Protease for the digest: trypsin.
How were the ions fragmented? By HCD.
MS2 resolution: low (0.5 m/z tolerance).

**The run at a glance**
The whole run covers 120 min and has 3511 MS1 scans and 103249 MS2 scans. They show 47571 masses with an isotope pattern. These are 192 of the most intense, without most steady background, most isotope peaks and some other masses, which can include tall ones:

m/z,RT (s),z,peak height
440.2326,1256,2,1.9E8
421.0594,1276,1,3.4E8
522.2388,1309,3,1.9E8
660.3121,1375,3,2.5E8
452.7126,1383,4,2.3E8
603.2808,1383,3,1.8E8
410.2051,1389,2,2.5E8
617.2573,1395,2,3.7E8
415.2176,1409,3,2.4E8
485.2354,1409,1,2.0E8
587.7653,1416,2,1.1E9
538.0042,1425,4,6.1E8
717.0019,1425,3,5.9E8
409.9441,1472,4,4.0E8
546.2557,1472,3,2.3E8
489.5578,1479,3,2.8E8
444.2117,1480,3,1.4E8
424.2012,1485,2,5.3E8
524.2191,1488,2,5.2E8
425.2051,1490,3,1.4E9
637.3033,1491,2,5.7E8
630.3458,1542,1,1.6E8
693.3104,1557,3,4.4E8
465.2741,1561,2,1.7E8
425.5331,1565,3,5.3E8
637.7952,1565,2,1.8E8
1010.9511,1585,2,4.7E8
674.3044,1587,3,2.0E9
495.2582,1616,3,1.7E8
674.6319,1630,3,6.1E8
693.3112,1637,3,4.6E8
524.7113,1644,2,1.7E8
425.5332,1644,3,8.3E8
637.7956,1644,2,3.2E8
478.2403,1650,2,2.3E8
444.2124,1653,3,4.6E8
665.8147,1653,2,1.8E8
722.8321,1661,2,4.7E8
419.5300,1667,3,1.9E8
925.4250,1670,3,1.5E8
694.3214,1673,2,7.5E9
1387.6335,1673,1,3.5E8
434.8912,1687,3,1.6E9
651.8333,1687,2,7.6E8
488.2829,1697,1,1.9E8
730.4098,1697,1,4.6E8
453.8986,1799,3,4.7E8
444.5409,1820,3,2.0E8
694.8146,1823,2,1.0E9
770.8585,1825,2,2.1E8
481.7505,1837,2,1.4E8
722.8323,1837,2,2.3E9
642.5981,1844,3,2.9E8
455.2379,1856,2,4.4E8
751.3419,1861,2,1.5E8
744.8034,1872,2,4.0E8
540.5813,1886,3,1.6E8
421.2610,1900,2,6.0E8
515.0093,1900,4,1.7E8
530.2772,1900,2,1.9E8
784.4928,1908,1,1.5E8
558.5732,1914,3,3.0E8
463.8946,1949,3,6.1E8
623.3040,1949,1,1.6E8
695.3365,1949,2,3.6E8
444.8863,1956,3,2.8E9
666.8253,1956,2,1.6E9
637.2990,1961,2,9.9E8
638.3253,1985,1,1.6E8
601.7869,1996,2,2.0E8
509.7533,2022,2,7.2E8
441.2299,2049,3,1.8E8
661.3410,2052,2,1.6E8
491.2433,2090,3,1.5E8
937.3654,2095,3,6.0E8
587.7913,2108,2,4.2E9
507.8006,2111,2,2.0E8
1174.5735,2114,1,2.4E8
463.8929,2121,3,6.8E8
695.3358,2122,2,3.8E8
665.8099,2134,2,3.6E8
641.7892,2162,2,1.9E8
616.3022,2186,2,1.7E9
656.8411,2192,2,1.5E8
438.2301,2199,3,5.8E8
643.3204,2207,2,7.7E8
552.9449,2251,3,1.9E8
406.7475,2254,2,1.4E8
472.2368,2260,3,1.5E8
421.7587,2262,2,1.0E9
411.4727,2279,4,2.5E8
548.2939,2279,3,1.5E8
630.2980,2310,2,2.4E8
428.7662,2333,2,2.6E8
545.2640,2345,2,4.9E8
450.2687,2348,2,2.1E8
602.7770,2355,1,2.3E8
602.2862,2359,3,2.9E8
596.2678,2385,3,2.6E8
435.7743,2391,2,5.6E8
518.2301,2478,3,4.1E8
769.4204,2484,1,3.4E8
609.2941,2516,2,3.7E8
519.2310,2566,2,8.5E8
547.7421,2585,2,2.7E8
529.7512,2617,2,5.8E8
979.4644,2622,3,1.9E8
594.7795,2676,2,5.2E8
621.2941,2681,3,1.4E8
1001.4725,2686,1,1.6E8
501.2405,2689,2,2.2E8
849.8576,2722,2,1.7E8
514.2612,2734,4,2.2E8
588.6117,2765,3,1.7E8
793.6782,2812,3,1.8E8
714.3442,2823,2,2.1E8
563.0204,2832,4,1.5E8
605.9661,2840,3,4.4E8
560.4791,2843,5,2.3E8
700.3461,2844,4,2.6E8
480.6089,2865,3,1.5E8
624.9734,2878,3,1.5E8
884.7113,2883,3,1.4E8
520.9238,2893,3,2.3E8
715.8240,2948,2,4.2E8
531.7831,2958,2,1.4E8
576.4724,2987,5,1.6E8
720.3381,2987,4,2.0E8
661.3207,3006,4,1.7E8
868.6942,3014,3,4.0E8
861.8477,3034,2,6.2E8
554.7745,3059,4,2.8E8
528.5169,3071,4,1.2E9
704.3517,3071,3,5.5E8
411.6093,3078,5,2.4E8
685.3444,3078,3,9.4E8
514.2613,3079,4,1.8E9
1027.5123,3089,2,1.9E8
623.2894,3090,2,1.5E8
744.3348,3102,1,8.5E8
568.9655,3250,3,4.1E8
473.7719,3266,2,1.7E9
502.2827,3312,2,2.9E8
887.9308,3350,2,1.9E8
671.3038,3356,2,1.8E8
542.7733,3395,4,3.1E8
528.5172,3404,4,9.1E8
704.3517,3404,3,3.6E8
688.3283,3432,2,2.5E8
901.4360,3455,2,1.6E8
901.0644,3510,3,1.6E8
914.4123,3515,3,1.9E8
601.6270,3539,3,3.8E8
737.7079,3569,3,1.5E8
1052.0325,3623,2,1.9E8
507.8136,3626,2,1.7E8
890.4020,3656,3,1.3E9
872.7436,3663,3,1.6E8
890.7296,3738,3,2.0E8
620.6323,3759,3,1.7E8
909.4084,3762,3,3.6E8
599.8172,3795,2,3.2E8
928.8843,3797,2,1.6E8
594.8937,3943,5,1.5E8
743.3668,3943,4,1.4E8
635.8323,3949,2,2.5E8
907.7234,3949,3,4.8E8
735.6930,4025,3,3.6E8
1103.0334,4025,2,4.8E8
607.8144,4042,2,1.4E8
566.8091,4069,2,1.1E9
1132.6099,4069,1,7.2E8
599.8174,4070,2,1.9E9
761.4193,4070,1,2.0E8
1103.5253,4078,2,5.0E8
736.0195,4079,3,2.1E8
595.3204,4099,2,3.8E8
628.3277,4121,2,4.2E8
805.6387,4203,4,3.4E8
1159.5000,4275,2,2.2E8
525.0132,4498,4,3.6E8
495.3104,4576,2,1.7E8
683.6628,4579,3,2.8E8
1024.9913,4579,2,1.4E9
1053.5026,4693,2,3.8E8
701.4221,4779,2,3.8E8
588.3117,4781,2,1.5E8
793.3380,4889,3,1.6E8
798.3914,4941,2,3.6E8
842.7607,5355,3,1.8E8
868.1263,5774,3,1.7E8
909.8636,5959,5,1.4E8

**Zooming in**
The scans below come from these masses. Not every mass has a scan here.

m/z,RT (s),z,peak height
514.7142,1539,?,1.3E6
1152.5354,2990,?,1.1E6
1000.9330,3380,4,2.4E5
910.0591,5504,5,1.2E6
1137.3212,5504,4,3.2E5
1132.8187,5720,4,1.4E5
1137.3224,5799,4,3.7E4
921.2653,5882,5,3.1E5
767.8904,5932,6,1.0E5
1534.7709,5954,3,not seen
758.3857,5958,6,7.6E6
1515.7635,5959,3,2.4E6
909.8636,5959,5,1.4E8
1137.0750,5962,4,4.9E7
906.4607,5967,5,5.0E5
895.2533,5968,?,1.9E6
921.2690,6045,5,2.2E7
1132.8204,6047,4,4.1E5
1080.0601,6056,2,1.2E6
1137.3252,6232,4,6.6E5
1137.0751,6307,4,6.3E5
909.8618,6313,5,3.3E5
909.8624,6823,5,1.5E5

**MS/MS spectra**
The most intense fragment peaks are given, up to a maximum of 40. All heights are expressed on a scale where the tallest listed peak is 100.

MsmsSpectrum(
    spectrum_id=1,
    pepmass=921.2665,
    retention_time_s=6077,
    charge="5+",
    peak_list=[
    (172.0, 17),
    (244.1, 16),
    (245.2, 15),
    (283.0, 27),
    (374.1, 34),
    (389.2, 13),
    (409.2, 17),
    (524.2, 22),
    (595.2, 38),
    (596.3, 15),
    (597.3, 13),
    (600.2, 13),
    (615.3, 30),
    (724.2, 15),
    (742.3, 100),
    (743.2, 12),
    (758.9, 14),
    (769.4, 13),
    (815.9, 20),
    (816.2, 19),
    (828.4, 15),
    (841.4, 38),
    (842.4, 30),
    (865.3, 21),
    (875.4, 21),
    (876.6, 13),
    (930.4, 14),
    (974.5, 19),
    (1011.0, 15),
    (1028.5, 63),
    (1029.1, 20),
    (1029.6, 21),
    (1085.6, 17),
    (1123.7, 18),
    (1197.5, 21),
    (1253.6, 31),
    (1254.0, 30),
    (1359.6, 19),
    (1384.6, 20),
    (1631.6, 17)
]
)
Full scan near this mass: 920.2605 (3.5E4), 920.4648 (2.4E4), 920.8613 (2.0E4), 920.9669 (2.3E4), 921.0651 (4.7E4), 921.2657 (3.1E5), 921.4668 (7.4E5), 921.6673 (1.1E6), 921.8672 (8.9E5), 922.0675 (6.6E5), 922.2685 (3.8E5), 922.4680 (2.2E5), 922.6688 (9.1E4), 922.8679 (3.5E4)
First choice: (cam)-LHTDAFVPGQPFELQFLVLENEYQVFVNNKPIC(cam)QFAHR, probability 0.35
Matched peaks:
* 409.2 = b3
* 524.2 = b4
* 595.2 = b5
* 596.3 = b5 isotope
* 724.2 = b6-H2O
* 742.3 = b6
* 743.2 = b6 isotope
* 815.9 = y13++
* 841.4 = b7
* 1011.0 = y16++
* 1028.5 = y8
* 1197.5 = y19++ or y29-H2O+++
* 1253.6 = y20++
* 1359.6 = y22++
* 1384.6 = y11

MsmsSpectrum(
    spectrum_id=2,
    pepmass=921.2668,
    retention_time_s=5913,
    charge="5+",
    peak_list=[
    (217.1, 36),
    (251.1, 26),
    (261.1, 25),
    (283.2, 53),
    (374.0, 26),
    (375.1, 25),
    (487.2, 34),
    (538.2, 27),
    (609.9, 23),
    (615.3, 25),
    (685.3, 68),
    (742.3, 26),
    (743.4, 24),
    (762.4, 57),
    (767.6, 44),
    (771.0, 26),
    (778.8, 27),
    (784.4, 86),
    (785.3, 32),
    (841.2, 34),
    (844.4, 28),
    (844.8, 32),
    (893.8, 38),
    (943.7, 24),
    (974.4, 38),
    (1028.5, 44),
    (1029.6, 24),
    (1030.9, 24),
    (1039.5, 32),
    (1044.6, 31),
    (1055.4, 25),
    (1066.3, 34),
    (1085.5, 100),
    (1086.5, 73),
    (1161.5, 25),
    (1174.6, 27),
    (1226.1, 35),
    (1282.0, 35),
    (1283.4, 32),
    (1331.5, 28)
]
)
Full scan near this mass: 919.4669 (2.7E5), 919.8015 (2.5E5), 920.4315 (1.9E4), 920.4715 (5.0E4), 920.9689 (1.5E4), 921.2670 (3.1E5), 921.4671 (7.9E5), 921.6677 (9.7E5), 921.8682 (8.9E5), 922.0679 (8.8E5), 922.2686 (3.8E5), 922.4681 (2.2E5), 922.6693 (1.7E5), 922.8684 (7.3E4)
First choice: LHTDAFVPGQPFELQFLVLENEYQVFVNNKPIC(cam)QFAH(cam)R, probability 0.25 or LHTDAFVPGQPFELQFLVLENEYQVFVNNK(cam)PIC(cam)QFAHR, probability 0.05
The peaks do not settle the modification site.
Matched peaks under the best match:
* 251.1 = b2
* 538.2 = b5
* 685.3 = b6
* 771.0 = y12++
* 784.4 = b7
* 785.3 = b7 isotope
* 841.2 = b15++
* 844.4 = y13++
* 1039.5 = y16++
* 1055.4 = y25+++
* 1066.3 = b10
* 1085.5 = y8
* 1086.5 = y8 isotope
* 1161.5 = y18++
* 1282.0 = y20++
* 1331.5 = y21++

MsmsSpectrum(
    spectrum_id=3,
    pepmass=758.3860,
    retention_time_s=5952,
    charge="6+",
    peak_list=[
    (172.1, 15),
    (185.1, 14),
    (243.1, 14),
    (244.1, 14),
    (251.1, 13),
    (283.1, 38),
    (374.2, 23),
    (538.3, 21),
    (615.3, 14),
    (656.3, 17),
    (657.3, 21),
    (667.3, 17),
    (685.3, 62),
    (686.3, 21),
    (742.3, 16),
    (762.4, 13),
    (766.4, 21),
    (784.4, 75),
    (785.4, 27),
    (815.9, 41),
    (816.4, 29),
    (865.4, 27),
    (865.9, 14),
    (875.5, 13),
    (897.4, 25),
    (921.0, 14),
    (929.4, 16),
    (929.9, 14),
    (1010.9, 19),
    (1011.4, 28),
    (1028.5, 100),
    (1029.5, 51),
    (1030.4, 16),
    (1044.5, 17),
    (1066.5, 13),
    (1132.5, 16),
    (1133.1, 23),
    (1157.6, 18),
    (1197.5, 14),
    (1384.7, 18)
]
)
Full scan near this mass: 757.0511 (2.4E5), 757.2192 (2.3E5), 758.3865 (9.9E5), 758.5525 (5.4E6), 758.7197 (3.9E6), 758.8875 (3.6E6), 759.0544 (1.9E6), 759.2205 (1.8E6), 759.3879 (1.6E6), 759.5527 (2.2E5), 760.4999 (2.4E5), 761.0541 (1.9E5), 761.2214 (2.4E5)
First choice: LHTDAFVPGQPFELQFLVLENEYQVFVNNKPIC(cam)QFAHR, probability 0.90
Matched peaks:
* 251.1 = b2
* 538.3 = b5
* 656.3 = b12++
* 667.3 = b6-H2O
* 685.3 = b6
* 686.3 = b6 isotope
* 742.3 = y12++
* 766.4 = b7-H2O
* 784.4 = b7
* 785.4 = b7 isotope
* 815.9 = y13++
* 865.4 = y14++
* 929.4 = y15++
* 1010.9 = y16++
* 1028.5 = y8
* 1029.5 = y8 isotope
* 1066.5 = b10
* 1132.5 = y18++ or b20-H2O++
* 1197.5 = y19++ or y29-H2O+++
* 1384.7 = y11

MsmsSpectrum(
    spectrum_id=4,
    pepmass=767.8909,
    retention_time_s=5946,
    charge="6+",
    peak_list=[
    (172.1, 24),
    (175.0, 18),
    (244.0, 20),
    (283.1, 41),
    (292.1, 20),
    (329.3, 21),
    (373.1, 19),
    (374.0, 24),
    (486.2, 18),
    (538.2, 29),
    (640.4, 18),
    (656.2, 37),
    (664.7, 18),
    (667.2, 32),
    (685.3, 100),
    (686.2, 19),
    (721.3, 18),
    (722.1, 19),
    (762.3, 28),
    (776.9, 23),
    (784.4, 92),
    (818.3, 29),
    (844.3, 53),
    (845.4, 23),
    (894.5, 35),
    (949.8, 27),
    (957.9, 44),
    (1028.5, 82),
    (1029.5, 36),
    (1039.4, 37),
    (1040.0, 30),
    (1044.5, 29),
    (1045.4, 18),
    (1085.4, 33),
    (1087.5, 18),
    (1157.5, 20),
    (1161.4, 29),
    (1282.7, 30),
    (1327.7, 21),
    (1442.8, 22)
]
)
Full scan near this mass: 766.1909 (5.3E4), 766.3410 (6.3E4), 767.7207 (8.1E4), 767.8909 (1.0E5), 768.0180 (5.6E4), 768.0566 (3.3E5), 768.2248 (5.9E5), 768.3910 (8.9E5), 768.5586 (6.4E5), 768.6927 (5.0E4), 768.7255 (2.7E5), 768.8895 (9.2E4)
First choice: LHTDAFVPGQPFELQFLVLENEYQVFVNNK(cam)PIC(cam)QFAHR, probability 0.35
Matched peaks:
* 175.0 = y1
* 538.2 = b5
* 640.4 = y5-H2O
* 656.2 = b12++
* 685.3 = b6
* 686.2 = b6 isotope
* 721.3 = y11++
* 776.9 = b14++
* 784.4 = b7
* 818.3 = y6
* 844.3 = y13++
* 957.9 = y15++
* 1028.5 = y8
* 1029.5 = y8 isotope
* 1039.4 = y16++
* 1161.4 = y18++
* 1327.7 = y10

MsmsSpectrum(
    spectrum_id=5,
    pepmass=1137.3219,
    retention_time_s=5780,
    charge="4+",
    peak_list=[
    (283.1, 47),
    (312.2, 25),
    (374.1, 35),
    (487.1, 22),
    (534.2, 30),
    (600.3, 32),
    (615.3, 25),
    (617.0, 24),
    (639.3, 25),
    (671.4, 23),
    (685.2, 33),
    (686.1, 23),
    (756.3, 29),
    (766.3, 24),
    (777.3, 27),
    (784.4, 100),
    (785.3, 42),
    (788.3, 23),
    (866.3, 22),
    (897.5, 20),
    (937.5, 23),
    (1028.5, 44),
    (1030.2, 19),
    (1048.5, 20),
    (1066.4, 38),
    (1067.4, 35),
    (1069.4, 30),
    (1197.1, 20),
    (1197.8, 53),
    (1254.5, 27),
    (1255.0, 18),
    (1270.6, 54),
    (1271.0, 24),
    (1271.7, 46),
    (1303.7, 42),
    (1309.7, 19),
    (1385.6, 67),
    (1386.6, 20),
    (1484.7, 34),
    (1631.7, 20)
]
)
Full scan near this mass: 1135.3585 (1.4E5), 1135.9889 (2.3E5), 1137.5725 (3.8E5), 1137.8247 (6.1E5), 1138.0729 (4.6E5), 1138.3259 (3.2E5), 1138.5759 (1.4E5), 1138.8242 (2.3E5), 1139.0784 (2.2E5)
Relative to scan 3, this peptide measures about 0.99 Da heavier. Shared peaks include that scan's b6, b7, b10 and y8.
First choice: LHTDAFVPGQPFELQFLVLENEYQVFVN(deam)NKPIC(cam)QFAHR, probability 0.65 or LHTDAFVPGQPFELQFLVLENEYQVFVNN(deam)KPIC(cam)QFAHR, probability 0.20
The peaks do not settle the modification site.
Matched peaks under the best match:
* 312.2 = y2
* 534.2 = b10++
* 685.2 = b6
* 756.3 = a7
* 766.3 = b7-H2O
* 777.3 = b14++
* 784.4 = b7
* 785.3 = b7 isotope
* 1028.5 = y8
* 1048.5 = b10-H2O
* 1066.4 = b10
* 1197.8 = y19++
* 1255.0 = y31+++
* 1270.6 = y10
* 1303.7 = y21++
* 1385.6 = y11
* 1386.6 = y11 isotope
* 1484.7 = y12
* 1631.7 = y13

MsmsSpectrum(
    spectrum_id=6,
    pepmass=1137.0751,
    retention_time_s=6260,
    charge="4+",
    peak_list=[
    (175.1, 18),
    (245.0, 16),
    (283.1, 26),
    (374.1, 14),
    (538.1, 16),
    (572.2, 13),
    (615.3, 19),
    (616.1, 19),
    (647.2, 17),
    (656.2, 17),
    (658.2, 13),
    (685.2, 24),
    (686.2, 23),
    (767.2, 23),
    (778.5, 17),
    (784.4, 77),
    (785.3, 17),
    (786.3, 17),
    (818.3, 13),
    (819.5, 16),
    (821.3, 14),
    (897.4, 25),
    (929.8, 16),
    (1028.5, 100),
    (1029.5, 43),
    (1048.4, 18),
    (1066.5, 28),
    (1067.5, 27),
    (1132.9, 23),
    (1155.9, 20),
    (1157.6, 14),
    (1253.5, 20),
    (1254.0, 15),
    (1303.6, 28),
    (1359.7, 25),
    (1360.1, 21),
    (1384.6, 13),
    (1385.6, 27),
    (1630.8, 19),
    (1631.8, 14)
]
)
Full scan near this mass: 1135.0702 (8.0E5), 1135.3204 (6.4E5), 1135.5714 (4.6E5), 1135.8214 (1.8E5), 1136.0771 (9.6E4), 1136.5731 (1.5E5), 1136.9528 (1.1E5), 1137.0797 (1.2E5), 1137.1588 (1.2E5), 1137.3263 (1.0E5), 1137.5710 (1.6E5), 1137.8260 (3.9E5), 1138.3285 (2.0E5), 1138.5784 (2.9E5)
The same neutral mass as scan 3, in a different charge state, but 5 min later. Shared peaks include that scan's b5, b6, b7, b10, y8 and y11.
First choice: LHTDAFVPGQPFELQFLVLENEYQVFVNNKPIC(cam)QFAHR, probability 0.90
Matched peaks:
* 175.1 = y1
* 538.1 = b5
* 658.2 = y5
* 685.2 = b6
* 784.4 = b7
* 785.3 = b7 isotope
* 818.3 = y6
* 1028.5 = y8
* 1029.5 = y8 isotope
* 1066.5 = b10
* 1253.5 = y20++ or y10-NH3
* 1303.6 = y21++
* 1359.7 = y22++
* 1384.6 = y11
* 1630.8 = y13
* 1631.8 = y13 isotope

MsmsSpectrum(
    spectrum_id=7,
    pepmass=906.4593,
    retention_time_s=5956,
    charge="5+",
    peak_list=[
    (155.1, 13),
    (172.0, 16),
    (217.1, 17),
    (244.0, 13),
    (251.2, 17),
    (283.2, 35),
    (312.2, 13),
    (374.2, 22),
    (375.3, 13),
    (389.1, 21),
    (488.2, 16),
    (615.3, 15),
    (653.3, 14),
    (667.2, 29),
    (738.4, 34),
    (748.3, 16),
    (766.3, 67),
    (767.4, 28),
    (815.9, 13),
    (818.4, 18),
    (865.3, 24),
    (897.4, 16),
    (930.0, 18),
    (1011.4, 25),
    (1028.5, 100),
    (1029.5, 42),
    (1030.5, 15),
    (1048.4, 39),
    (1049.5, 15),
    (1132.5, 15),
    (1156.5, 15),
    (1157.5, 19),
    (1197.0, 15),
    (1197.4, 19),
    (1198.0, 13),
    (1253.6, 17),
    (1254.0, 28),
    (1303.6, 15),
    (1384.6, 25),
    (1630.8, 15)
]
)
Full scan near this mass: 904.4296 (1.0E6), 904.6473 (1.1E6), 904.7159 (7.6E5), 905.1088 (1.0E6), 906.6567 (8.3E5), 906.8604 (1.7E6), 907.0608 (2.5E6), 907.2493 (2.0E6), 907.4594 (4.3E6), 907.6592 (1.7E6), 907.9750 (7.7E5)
First choice: LHTDAFVPGQ(-nh3)PFELQFLVLENEYQVFVNNKPIC(cam)QFAHR, probability 0.25 or LHTDAFVPGQPFELQ(-nh3)FLVLENEYQVFVNNKPIC(cam)QFAHR, probability 0.10
The peaks do not settle the modification site.
Matched peaks under the best match:
* 251.2 = b2
* 312.2 = y2
* 667.2 = b6-H2O
* 766.3 = b7-H2O
* 767.4 = b7-H2O isotope
* 815.9 = y13++
* 818.4 = y6
* 865.3 = y14++
* 1011.4 = y8-NH3 or y16++
* 1028.5 = y8
* 1029.5 = y8 isotope
* 1156.5 = y9
* 1197.4 = y19++
* 1254.0 = y20++
* 1303.6 = y21++
* 1384.6 = y11
* 1630.8 = y13

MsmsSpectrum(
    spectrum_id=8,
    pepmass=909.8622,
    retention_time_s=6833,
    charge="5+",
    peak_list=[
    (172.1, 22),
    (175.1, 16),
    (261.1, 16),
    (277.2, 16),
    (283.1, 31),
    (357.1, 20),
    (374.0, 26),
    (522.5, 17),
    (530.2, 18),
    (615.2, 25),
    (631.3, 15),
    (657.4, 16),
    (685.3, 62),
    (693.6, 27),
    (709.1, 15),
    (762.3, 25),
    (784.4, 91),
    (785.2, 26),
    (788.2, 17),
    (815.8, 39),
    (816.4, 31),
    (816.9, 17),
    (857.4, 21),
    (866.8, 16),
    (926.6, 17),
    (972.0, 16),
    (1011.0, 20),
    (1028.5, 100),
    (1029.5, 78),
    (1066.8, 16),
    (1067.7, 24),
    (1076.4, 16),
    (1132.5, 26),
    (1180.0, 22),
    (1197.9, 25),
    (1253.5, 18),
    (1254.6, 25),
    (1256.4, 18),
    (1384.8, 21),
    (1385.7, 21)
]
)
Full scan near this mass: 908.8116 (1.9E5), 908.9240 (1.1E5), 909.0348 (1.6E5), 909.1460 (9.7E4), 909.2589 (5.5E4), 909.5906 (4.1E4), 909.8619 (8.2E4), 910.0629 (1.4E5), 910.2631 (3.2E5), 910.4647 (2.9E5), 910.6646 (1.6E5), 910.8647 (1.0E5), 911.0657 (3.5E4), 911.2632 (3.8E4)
Same neutral mass as scan 3, at another charge, but 15 min later. Shared peaks include that scan's b6, b7, y8, y11, y13++ and y16++.
First choice: LHTDAFVPGQPFELQFLVLENEYQVFVNNKPIC(cam)QFAHR, probability 0.90
Matched peaks:
* 175.1 = y1
* 530.2 = y4
* 685.3 = b6
* 784.4 = b7
* 815.8 = y13++
* 1011.0 = y16++
* 1028.5 = y8
* 1029.5 = y8 isotope
* 1132.5 = y18++ or b20-H2O++
* 1384.8 = y11
* 1385.7 = y11 isotope

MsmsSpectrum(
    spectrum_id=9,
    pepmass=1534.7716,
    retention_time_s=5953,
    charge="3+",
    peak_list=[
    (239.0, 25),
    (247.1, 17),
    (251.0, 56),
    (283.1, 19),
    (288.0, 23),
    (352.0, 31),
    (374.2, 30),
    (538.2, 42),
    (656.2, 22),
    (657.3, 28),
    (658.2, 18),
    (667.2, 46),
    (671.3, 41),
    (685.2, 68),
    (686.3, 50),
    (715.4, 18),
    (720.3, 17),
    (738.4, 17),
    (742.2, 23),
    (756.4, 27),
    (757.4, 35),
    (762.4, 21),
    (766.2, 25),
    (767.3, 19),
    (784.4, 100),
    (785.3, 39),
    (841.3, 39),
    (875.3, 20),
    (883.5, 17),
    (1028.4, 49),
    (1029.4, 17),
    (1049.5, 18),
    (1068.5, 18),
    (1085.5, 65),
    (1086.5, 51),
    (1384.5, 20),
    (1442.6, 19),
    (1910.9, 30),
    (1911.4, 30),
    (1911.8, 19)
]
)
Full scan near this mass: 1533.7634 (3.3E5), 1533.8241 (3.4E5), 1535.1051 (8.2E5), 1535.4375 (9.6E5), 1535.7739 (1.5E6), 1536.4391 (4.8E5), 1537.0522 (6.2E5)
First choice: LHTDAFVPGQPFELQFLVLENEYQVFVNNKPIC(cam)QFAH(cam)R, probability 0.30
Matched peaks:
* 251.0 = b2
* 352.0 = b3
* 538.2 = b5
* 656.2 = b12++
* 657.3 = a6
* 667.2 = b6-H2O
* 685.2 = b6
* 715.4 = y5
* 720.3 = b13++
* 766.2 = b7-H2O
* 784.4 = b7
* 785.3 = b7 isotope
* 841.3 = b15++
* 875.3 = y6
* 1085.5 = y8
* 1086.5 = y8 isotope

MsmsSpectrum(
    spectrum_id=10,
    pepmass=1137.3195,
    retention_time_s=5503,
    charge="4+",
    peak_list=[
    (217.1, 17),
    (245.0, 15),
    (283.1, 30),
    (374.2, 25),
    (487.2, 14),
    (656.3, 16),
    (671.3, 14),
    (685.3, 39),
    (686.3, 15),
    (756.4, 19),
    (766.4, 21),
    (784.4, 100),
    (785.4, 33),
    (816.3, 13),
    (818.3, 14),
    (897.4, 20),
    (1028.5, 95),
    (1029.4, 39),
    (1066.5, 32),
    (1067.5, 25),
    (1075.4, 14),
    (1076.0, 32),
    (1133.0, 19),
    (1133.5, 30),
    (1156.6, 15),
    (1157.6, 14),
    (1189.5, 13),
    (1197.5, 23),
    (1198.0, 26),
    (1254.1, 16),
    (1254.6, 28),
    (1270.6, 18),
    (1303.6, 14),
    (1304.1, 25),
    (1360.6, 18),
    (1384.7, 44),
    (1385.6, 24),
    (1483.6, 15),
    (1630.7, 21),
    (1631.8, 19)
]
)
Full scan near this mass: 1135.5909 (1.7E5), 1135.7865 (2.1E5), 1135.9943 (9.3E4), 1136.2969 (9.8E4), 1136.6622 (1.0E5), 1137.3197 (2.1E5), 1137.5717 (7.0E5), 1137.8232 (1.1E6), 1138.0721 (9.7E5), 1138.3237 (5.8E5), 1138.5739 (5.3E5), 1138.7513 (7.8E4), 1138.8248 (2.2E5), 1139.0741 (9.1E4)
First choice: LHTDAFVPGQPFELQFLVLENEYQVFVN(deam)NKPIC(cam)QFAHR, probability 0.40 or LHTDAFVPGQPFELQFLVLEN(deam)EYQVFVNNKPIC(cam)QFAHR, probability 0.25 or LHTDAFVPGQPFELQFLVLENEYQVFVNN(deam)KPIC(cam)QFAHR, probability 0.15 or LHTDAFVPGQPFELQFLVLENEYQ(deam)VFVNNKPIC(cam)QFAHR, probability 0.05
The peaks do not settle the modification site.
Matched peaks under the best match:
* 656.3 = b12++
* 685.3 = b6
* 686.3 = b6 isotope
* 756.4 = a7
* 766.4 = b7-H2O
* 784.4 = b7
* 785.4 = b7 isotope
* 816.3 = y13++
* 818.3 = y6
* 1028.5 = y8
* 1029.4 = y8 isotope
* 1066.5 = b10
* 1067.5 = b10 isotope
* 1076.0 = y17++
* 1156.6 = y9
* 1157.6 = y9 isotope
* 1197.5 = y19++
* 1254.1 = y20++
* 1270.6 = y10
* 1304.1 = y21++
* 1360.6 = y22++ or y34+++
* 1631.8 = y13

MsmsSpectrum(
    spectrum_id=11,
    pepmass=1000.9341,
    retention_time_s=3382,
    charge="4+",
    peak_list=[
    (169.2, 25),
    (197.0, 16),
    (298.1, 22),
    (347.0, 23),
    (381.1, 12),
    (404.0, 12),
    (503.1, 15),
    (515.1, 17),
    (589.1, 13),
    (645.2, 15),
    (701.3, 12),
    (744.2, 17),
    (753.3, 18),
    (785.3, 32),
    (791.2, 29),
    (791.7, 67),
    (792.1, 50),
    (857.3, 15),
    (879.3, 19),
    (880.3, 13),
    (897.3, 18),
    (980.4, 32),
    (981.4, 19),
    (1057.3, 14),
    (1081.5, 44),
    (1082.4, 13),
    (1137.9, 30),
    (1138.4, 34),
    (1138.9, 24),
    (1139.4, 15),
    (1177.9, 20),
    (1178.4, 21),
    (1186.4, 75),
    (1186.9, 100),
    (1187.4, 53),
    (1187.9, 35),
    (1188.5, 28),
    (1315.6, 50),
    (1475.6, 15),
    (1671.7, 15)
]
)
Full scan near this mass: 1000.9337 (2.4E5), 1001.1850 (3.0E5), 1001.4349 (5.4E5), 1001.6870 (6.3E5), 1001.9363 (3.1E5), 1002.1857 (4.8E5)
First choice: IQC(cam)QDVLEC(cam)ADPVTPPGEC(cam)C(cam)PVC(cam)PHTTGGGNTNFGR, probability 0.90
Matched peaks:
* 298.1 = y5++
* 645.2 = b5
* 744.2 = b6
* 791.7 = y22+++
* 857.3 = b7
* 879.3 = y9
* 880.3 = y9 isotope
* 980.4 = y10
* 981.4 = y10 isotope
* 1081.5 = y11
* 1082.4 = y11 isotope
* 1138.4 = y21++
* 1177.9 = y22-H2O++ or y22-NH3++
* 1186.9 = y22++
* 1315.6 = y13
* 1475.6 = y14
* 1671.7 = y16

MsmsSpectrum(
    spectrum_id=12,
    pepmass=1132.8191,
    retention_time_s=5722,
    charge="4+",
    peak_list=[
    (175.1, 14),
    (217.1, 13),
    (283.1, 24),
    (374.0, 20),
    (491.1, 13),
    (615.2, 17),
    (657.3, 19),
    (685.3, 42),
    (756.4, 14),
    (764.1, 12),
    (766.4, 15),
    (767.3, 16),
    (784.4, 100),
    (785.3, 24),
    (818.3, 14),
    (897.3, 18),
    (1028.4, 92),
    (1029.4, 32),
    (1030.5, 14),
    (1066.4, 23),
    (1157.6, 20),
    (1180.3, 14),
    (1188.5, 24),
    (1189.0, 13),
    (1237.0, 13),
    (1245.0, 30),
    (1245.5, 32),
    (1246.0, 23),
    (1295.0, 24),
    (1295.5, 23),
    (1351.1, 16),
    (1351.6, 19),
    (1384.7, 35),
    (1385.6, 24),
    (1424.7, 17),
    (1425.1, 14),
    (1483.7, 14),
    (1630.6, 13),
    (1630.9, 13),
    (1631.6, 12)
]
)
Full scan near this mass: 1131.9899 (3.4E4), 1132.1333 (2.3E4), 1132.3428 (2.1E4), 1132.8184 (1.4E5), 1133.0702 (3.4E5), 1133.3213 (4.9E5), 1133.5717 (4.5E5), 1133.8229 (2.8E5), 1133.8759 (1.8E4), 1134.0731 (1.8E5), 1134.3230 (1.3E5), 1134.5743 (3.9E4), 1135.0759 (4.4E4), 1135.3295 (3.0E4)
First choice: LHTDAFVPGQPFELQFLVLEN(-nh3)EYQVFVNNKPIC(cam)QFAHR, probability 0.20 or LHTDAFVPGQPFELQFLVLENEYQ(-nh3)VFVNNKPIC(cam)QFAHR, probability 0.15
The peaks do not settle the modification site.
Matched peaks under the best match:
* 175.1 = y1
* 657.3 = a6
* 685.3 = b6
* 756.4 = a7
* 766.4 = b7-H2O
* 767.3 = b7-NH3
* 784.4 = b7
* 785.3 = b7 isotope
* 818.3 = y6
* 1028.4 = y8
* 1029.4 = y8 isotope
* 1066.4 = b10
* 1188.5 = y19++
* 1245.0 = y20++
* 1295.0 = y21++
* 1351.6 = y22++
* 1384.7 = y11
* 1385.6 = y11 isotope
* 1424.7 = y23++
* 1483.7 = y12
* 1630.9 = y13

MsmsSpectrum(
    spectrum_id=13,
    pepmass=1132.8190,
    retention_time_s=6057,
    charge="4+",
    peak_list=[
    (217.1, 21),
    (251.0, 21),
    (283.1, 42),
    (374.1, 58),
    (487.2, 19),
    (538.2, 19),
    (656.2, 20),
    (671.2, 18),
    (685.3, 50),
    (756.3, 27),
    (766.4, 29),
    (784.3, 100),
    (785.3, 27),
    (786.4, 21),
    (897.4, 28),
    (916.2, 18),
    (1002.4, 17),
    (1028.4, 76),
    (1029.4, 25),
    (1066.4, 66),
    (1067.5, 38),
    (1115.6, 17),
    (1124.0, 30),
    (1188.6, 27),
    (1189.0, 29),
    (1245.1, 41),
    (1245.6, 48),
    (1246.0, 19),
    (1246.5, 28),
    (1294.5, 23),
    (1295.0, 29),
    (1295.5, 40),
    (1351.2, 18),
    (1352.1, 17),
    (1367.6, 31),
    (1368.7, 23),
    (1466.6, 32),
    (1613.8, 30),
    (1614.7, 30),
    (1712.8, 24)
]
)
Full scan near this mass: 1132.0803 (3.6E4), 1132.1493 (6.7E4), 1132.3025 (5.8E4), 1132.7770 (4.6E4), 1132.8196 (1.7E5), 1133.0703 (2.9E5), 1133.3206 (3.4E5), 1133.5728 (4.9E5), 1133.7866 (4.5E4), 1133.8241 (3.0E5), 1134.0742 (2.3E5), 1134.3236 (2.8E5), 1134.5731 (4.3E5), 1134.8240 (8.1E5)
First choice: LHTDAFVPGQPFELQFLVLENEYQVFVNN(-nh3)KPIC(cam)QFAHR, probability 0.20 or LHTDAFVPGQPFELQFLVLENEYQVFVN(-nh3)NKPIC(cam)QFAHR, probability 0.20
The peaks do not settle the modification site.
Matched peaks under the best match:
* 251.0 = b2
* 538.2 = b5
* 656.2 = b12++
* 685.3 = b6
* 756.3 = a7
* 766.4 = b7-H2O
* 784.3 = b7
* 785.3 = b7 isotope
* 1002.4 = y16++
* 1028.4 = y8
* 1029.4 = y8 isotope
* 1066.4 = b10
* 1067.5 = b10 isotope
* 1124.0 = y18++
* 1189.0 = y19++
* 1245.6 = y20++
* 1295.0 = y21++
* 1351.2 = y22++
* 1367.6 = y11
* 1368.7 = y11 isotope
* 1466.6 = y12
* 1613.8 = y13
* 1614.7 = y13 isotope
* 1712.8 = y14

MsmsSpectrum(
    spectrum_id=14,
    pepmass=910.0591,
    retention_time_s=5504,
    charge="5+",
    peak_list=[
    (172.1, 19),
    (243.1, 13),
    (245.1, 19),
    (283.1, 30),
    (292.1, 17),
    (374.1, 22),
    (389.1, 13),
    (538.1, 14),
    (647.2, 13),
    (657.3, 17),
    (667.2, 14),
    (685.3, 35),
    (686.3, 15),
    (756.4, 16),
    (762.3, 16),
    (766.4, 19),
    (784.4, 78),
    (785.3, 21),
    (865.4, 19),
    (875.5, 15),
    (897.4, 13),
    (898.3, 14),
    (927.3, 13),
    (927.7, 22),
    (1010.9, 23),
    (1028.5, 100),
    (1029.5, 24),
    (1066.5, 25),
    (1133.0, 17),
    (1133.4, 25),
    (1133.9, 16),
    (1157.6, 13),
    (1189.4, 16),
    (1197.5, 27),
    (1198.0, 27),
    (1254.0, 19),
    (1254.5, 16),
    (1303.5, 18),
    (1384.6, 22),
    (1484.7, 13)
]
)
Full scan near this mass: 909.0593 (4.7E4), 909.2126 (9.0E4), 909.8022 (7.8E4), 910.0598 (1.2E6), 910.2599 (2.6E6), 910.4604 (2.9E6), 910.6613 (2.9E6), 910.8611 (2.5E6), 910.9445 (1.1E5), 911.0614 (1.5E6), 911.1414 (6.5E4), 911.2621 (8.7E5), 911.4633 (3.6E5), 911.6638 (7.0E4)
Compared with scan 8, the neutral mass is about 0.98 Da heavier. The peaks in common include that scan's b6, b7, y8, y11 and y16++.
First choice: LHTDAFVPGQPFELQFLVLEN(deam)EYQVFVNNKPIC(cam)QFAHR, probability 0.65 or LHTDAFVPGQPFELQFLVLENEYQ(deam)VFVNNKPIC(cam)QFAHR, probability 0.10
The peaks do not settle the modification site.
Matched peaks under the best match:
* 538.1 = b5
* 657.3 = a6
* 667.2 = b6-H2O
* 685.3 = b6
* 686.3 = b6 isotope
* 766.4 = b7-H2O
* 784.4 = b7
* 785.3 = b7 isotope
* 865.4 = y14++
* 1010.9 = y16++
* 1028.5 = y8
* 1029.5 = y8 isotope
* 1066.5 = b10
* 1197.5 = y19++
* 1254.0 = y20++
* 1303.5 = y21++
* 1384.6 = y11

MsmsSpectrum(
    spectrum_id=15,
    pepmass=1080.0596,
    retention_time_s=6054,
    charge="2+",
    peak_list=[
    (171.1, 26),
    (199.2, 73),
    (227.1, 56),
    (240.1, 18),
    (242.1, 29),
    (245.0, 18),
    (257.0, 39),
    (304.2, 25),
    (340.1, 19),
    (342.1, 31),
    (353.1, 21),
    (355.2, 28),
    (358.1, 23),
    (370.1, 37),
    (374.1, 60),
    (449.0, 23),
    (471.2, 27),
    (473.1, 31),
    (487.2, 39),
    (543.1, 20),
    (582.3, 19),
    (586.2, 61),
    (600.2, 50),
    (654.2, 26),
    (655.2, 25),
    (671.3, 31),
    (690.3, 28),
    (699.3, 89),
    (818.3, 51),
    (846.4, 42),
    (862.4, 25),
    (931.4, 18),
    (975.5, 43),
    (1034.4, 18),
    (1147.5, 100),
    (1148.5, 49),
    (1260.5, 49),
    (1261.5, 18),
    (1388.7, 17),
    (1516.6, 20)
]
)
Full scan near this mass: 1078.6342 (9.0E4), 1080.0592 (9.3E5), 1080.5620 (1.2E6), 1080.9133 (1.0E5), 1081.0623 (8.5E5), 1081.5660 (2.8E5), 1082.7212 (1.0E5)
First choice: ILDEEVFEGDIQQLLIIGD, probability 0.99
Matched peaks:
* 199.2 = a2
* 227.1 = b2
* 304.2 = y3
* 342.1 = b3
* 471.2 = b4
* 582.3 = b5-H2O
* 600.2 = b5
* 671.3 = a6
* 699.3 = b6
* 846.4 = b7
* 975.5 = b8
* 1147.5 = b10
* 1148.5 = b10 isotope
* 1260.5 = b11
* 1261.5 = b11 isotope
* 1388.7 = b12
* 1516.6 = b13

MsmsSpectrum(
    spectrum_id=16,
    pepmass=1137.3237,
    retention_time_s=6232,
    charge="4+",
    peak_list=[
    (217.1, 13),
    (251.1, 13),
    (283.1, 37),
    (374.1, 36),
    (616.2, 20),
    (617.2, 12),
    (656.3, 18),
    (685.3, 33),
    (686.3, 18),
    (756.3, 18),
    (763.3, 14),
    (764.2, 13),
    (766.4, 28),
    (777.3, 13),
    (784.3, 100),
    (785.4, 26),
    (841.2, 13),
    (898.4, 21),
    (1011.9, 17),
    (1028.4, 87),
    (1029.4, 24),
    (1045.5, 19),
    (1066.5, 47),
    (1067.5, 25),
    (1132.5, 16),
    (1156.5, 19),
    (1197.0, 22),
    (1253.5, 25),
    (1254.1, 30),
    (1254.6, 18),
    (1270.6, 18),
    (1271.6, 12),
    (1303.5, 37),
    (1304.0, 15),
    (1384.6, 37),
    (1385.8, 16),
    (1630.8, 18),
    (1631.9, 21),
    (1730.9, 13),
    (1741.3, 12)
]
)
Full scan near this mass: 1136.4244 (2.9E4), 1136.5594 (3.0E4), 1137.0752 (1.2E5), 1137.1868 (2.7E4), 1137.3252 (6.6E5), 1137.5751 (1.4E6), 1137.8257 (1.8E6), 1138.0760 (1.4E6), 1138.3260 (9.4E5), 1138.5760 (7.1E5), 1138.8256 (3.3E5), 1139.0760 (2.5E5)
First choice: LHTDAFVPGQ(deam)PFELQFLVLENEYQVFVNNKPIC(cam)QFAHR, probability 0.15 or LHTDAFVPGQPFELQFLVLENEYQVFVNNKPIC(cam)QFAHR picked at isotope +1, probability 0.15 or LHTDAFVPGQPFELQ(deam)FLVLENEYQVFVNNKPIC(cam)QFAHR, probability 0.15 or LHTDAFVPGQPFELQFLVLENEYQVFVN(deam)NKPIC(cam)QFAHR, probability 0.15
Matched peaks under the best match:
* 251.1 = b2
* 656.3 = b12++
* 685.3 = b6
* 686.3 = b6 isotope
* 756.3 = a7
* 766.4 = b7-H2O
* 777.3 = b14++
* 784.3 = b7
* 785.4 = b7 isotope
* 841.2 = b15++
* 1028.4 = y8
* 1029.4 = y8 isotope
* 1132.5 = y18++
* 1156.5 = y9
* 1197.0 = y19++
* 1254.1 = y20++
* 1270.6 = y10
* 1271.6 = y10 isotope
* 1303.5 = y21++
* 1384.6 = y11
* 1630.8 = y13
* 1631.9 = y13 isotope

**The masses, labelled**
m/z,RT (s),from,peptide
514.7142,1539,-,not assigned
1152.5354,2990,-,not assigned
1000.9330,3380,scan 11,IQC(cam)QDVLEC(cam)ADPVTPPGEC(cam)C(cam)PVC(cam)PHTTGGGNTNFGR
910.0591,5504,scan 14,LHTDAFVPGQPFELQFLVLEN(deam)EYQVFVNNKPIC(cam)QFAHR (uncertain)
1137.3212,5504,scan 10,LHTDAFVPGQPFELQFLVLENEYQVFVN(deam)NKPIC(cam)QFAHR (site uncertain)
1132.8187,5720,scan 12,LHTDAFVPGQPFELQFLVLEN(-nh3)EYQVFVNNKPIC(cam)QFAHR (only a guess)
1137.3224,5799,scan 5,LHTDAFVPGQPFELQFLVLENEYQVFVN(deam)NKPIC(cam)QFAHR (site uncertain)
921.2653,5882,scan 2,LHTDAFVPGQPFELQFLVLENEYQVFVNNKPIC(cam)QFAH(cam)R (only a guess)
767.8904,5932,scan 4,LHTDAFVPGQPFELQFLVLENEYQVFVNNK(cam)PIC(cam)QFAHR (only a guess)
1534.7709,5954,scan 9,LHTDAFVPGQPFELQFLVLENEYQVFVNNKPIC(cam)QFAH(cam)R (only a guess)
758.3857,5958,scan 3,LHTDAFVPGQPFELQFLVLENEYQVFVNNKPIC(cam)QFAHR
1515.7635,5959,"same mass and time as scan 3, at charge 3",LHTDAFVPGQPFELQFLVLENEYQVFVNNKPIC(cam)QFAHR
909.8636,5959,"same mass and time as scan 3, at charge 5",LHTDAFVPGQPFELQFLVLENEYQVFVNNKPIC(cam)QFAHR
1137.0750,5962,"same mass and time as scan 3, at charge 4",LHTDAFVPGQPFELQFLVLENEYQVFVNNKPIC(cam)QFAHR
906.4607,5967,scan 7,LHTDAFVPGQ(-nh3)PFELQFLVLENEYQVFVNNKPIC(cam)QFAHR (only a guess)
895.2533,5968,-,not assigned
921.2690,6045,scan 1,(cam)-LHTDAFVPGQPFELQFLVLENEYQVFVNNKPIC(cam)QFAHR (only a guess)
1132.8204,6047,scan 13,LHTDAFVPGQPFELQFLVLENEYQVFVNN(-nh3)KPIC(cam)QFAHR (only a guess)
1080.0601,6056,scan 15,ILDEEVFEGDIQQLLIIGD
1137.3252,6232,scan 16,LHTDAFVPGQ(deam)PFELQFLVLENEYQVFVNNKPIC(cam)QFAHR (only a guess)
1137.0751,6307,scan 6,LHTDAFVPGQPFELQFLVLENEYQVFVNNKPIC(cam)QFAHR
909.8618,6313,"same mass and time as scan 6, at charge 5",LHTDAFVPGQPFELQFLVLENEYQVFVNNKPIC(cam)QFAHR
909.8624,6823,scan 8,LHTDAFVPGQPFELQFLVLENEYQVFVNNKPIC(cam)QFAHR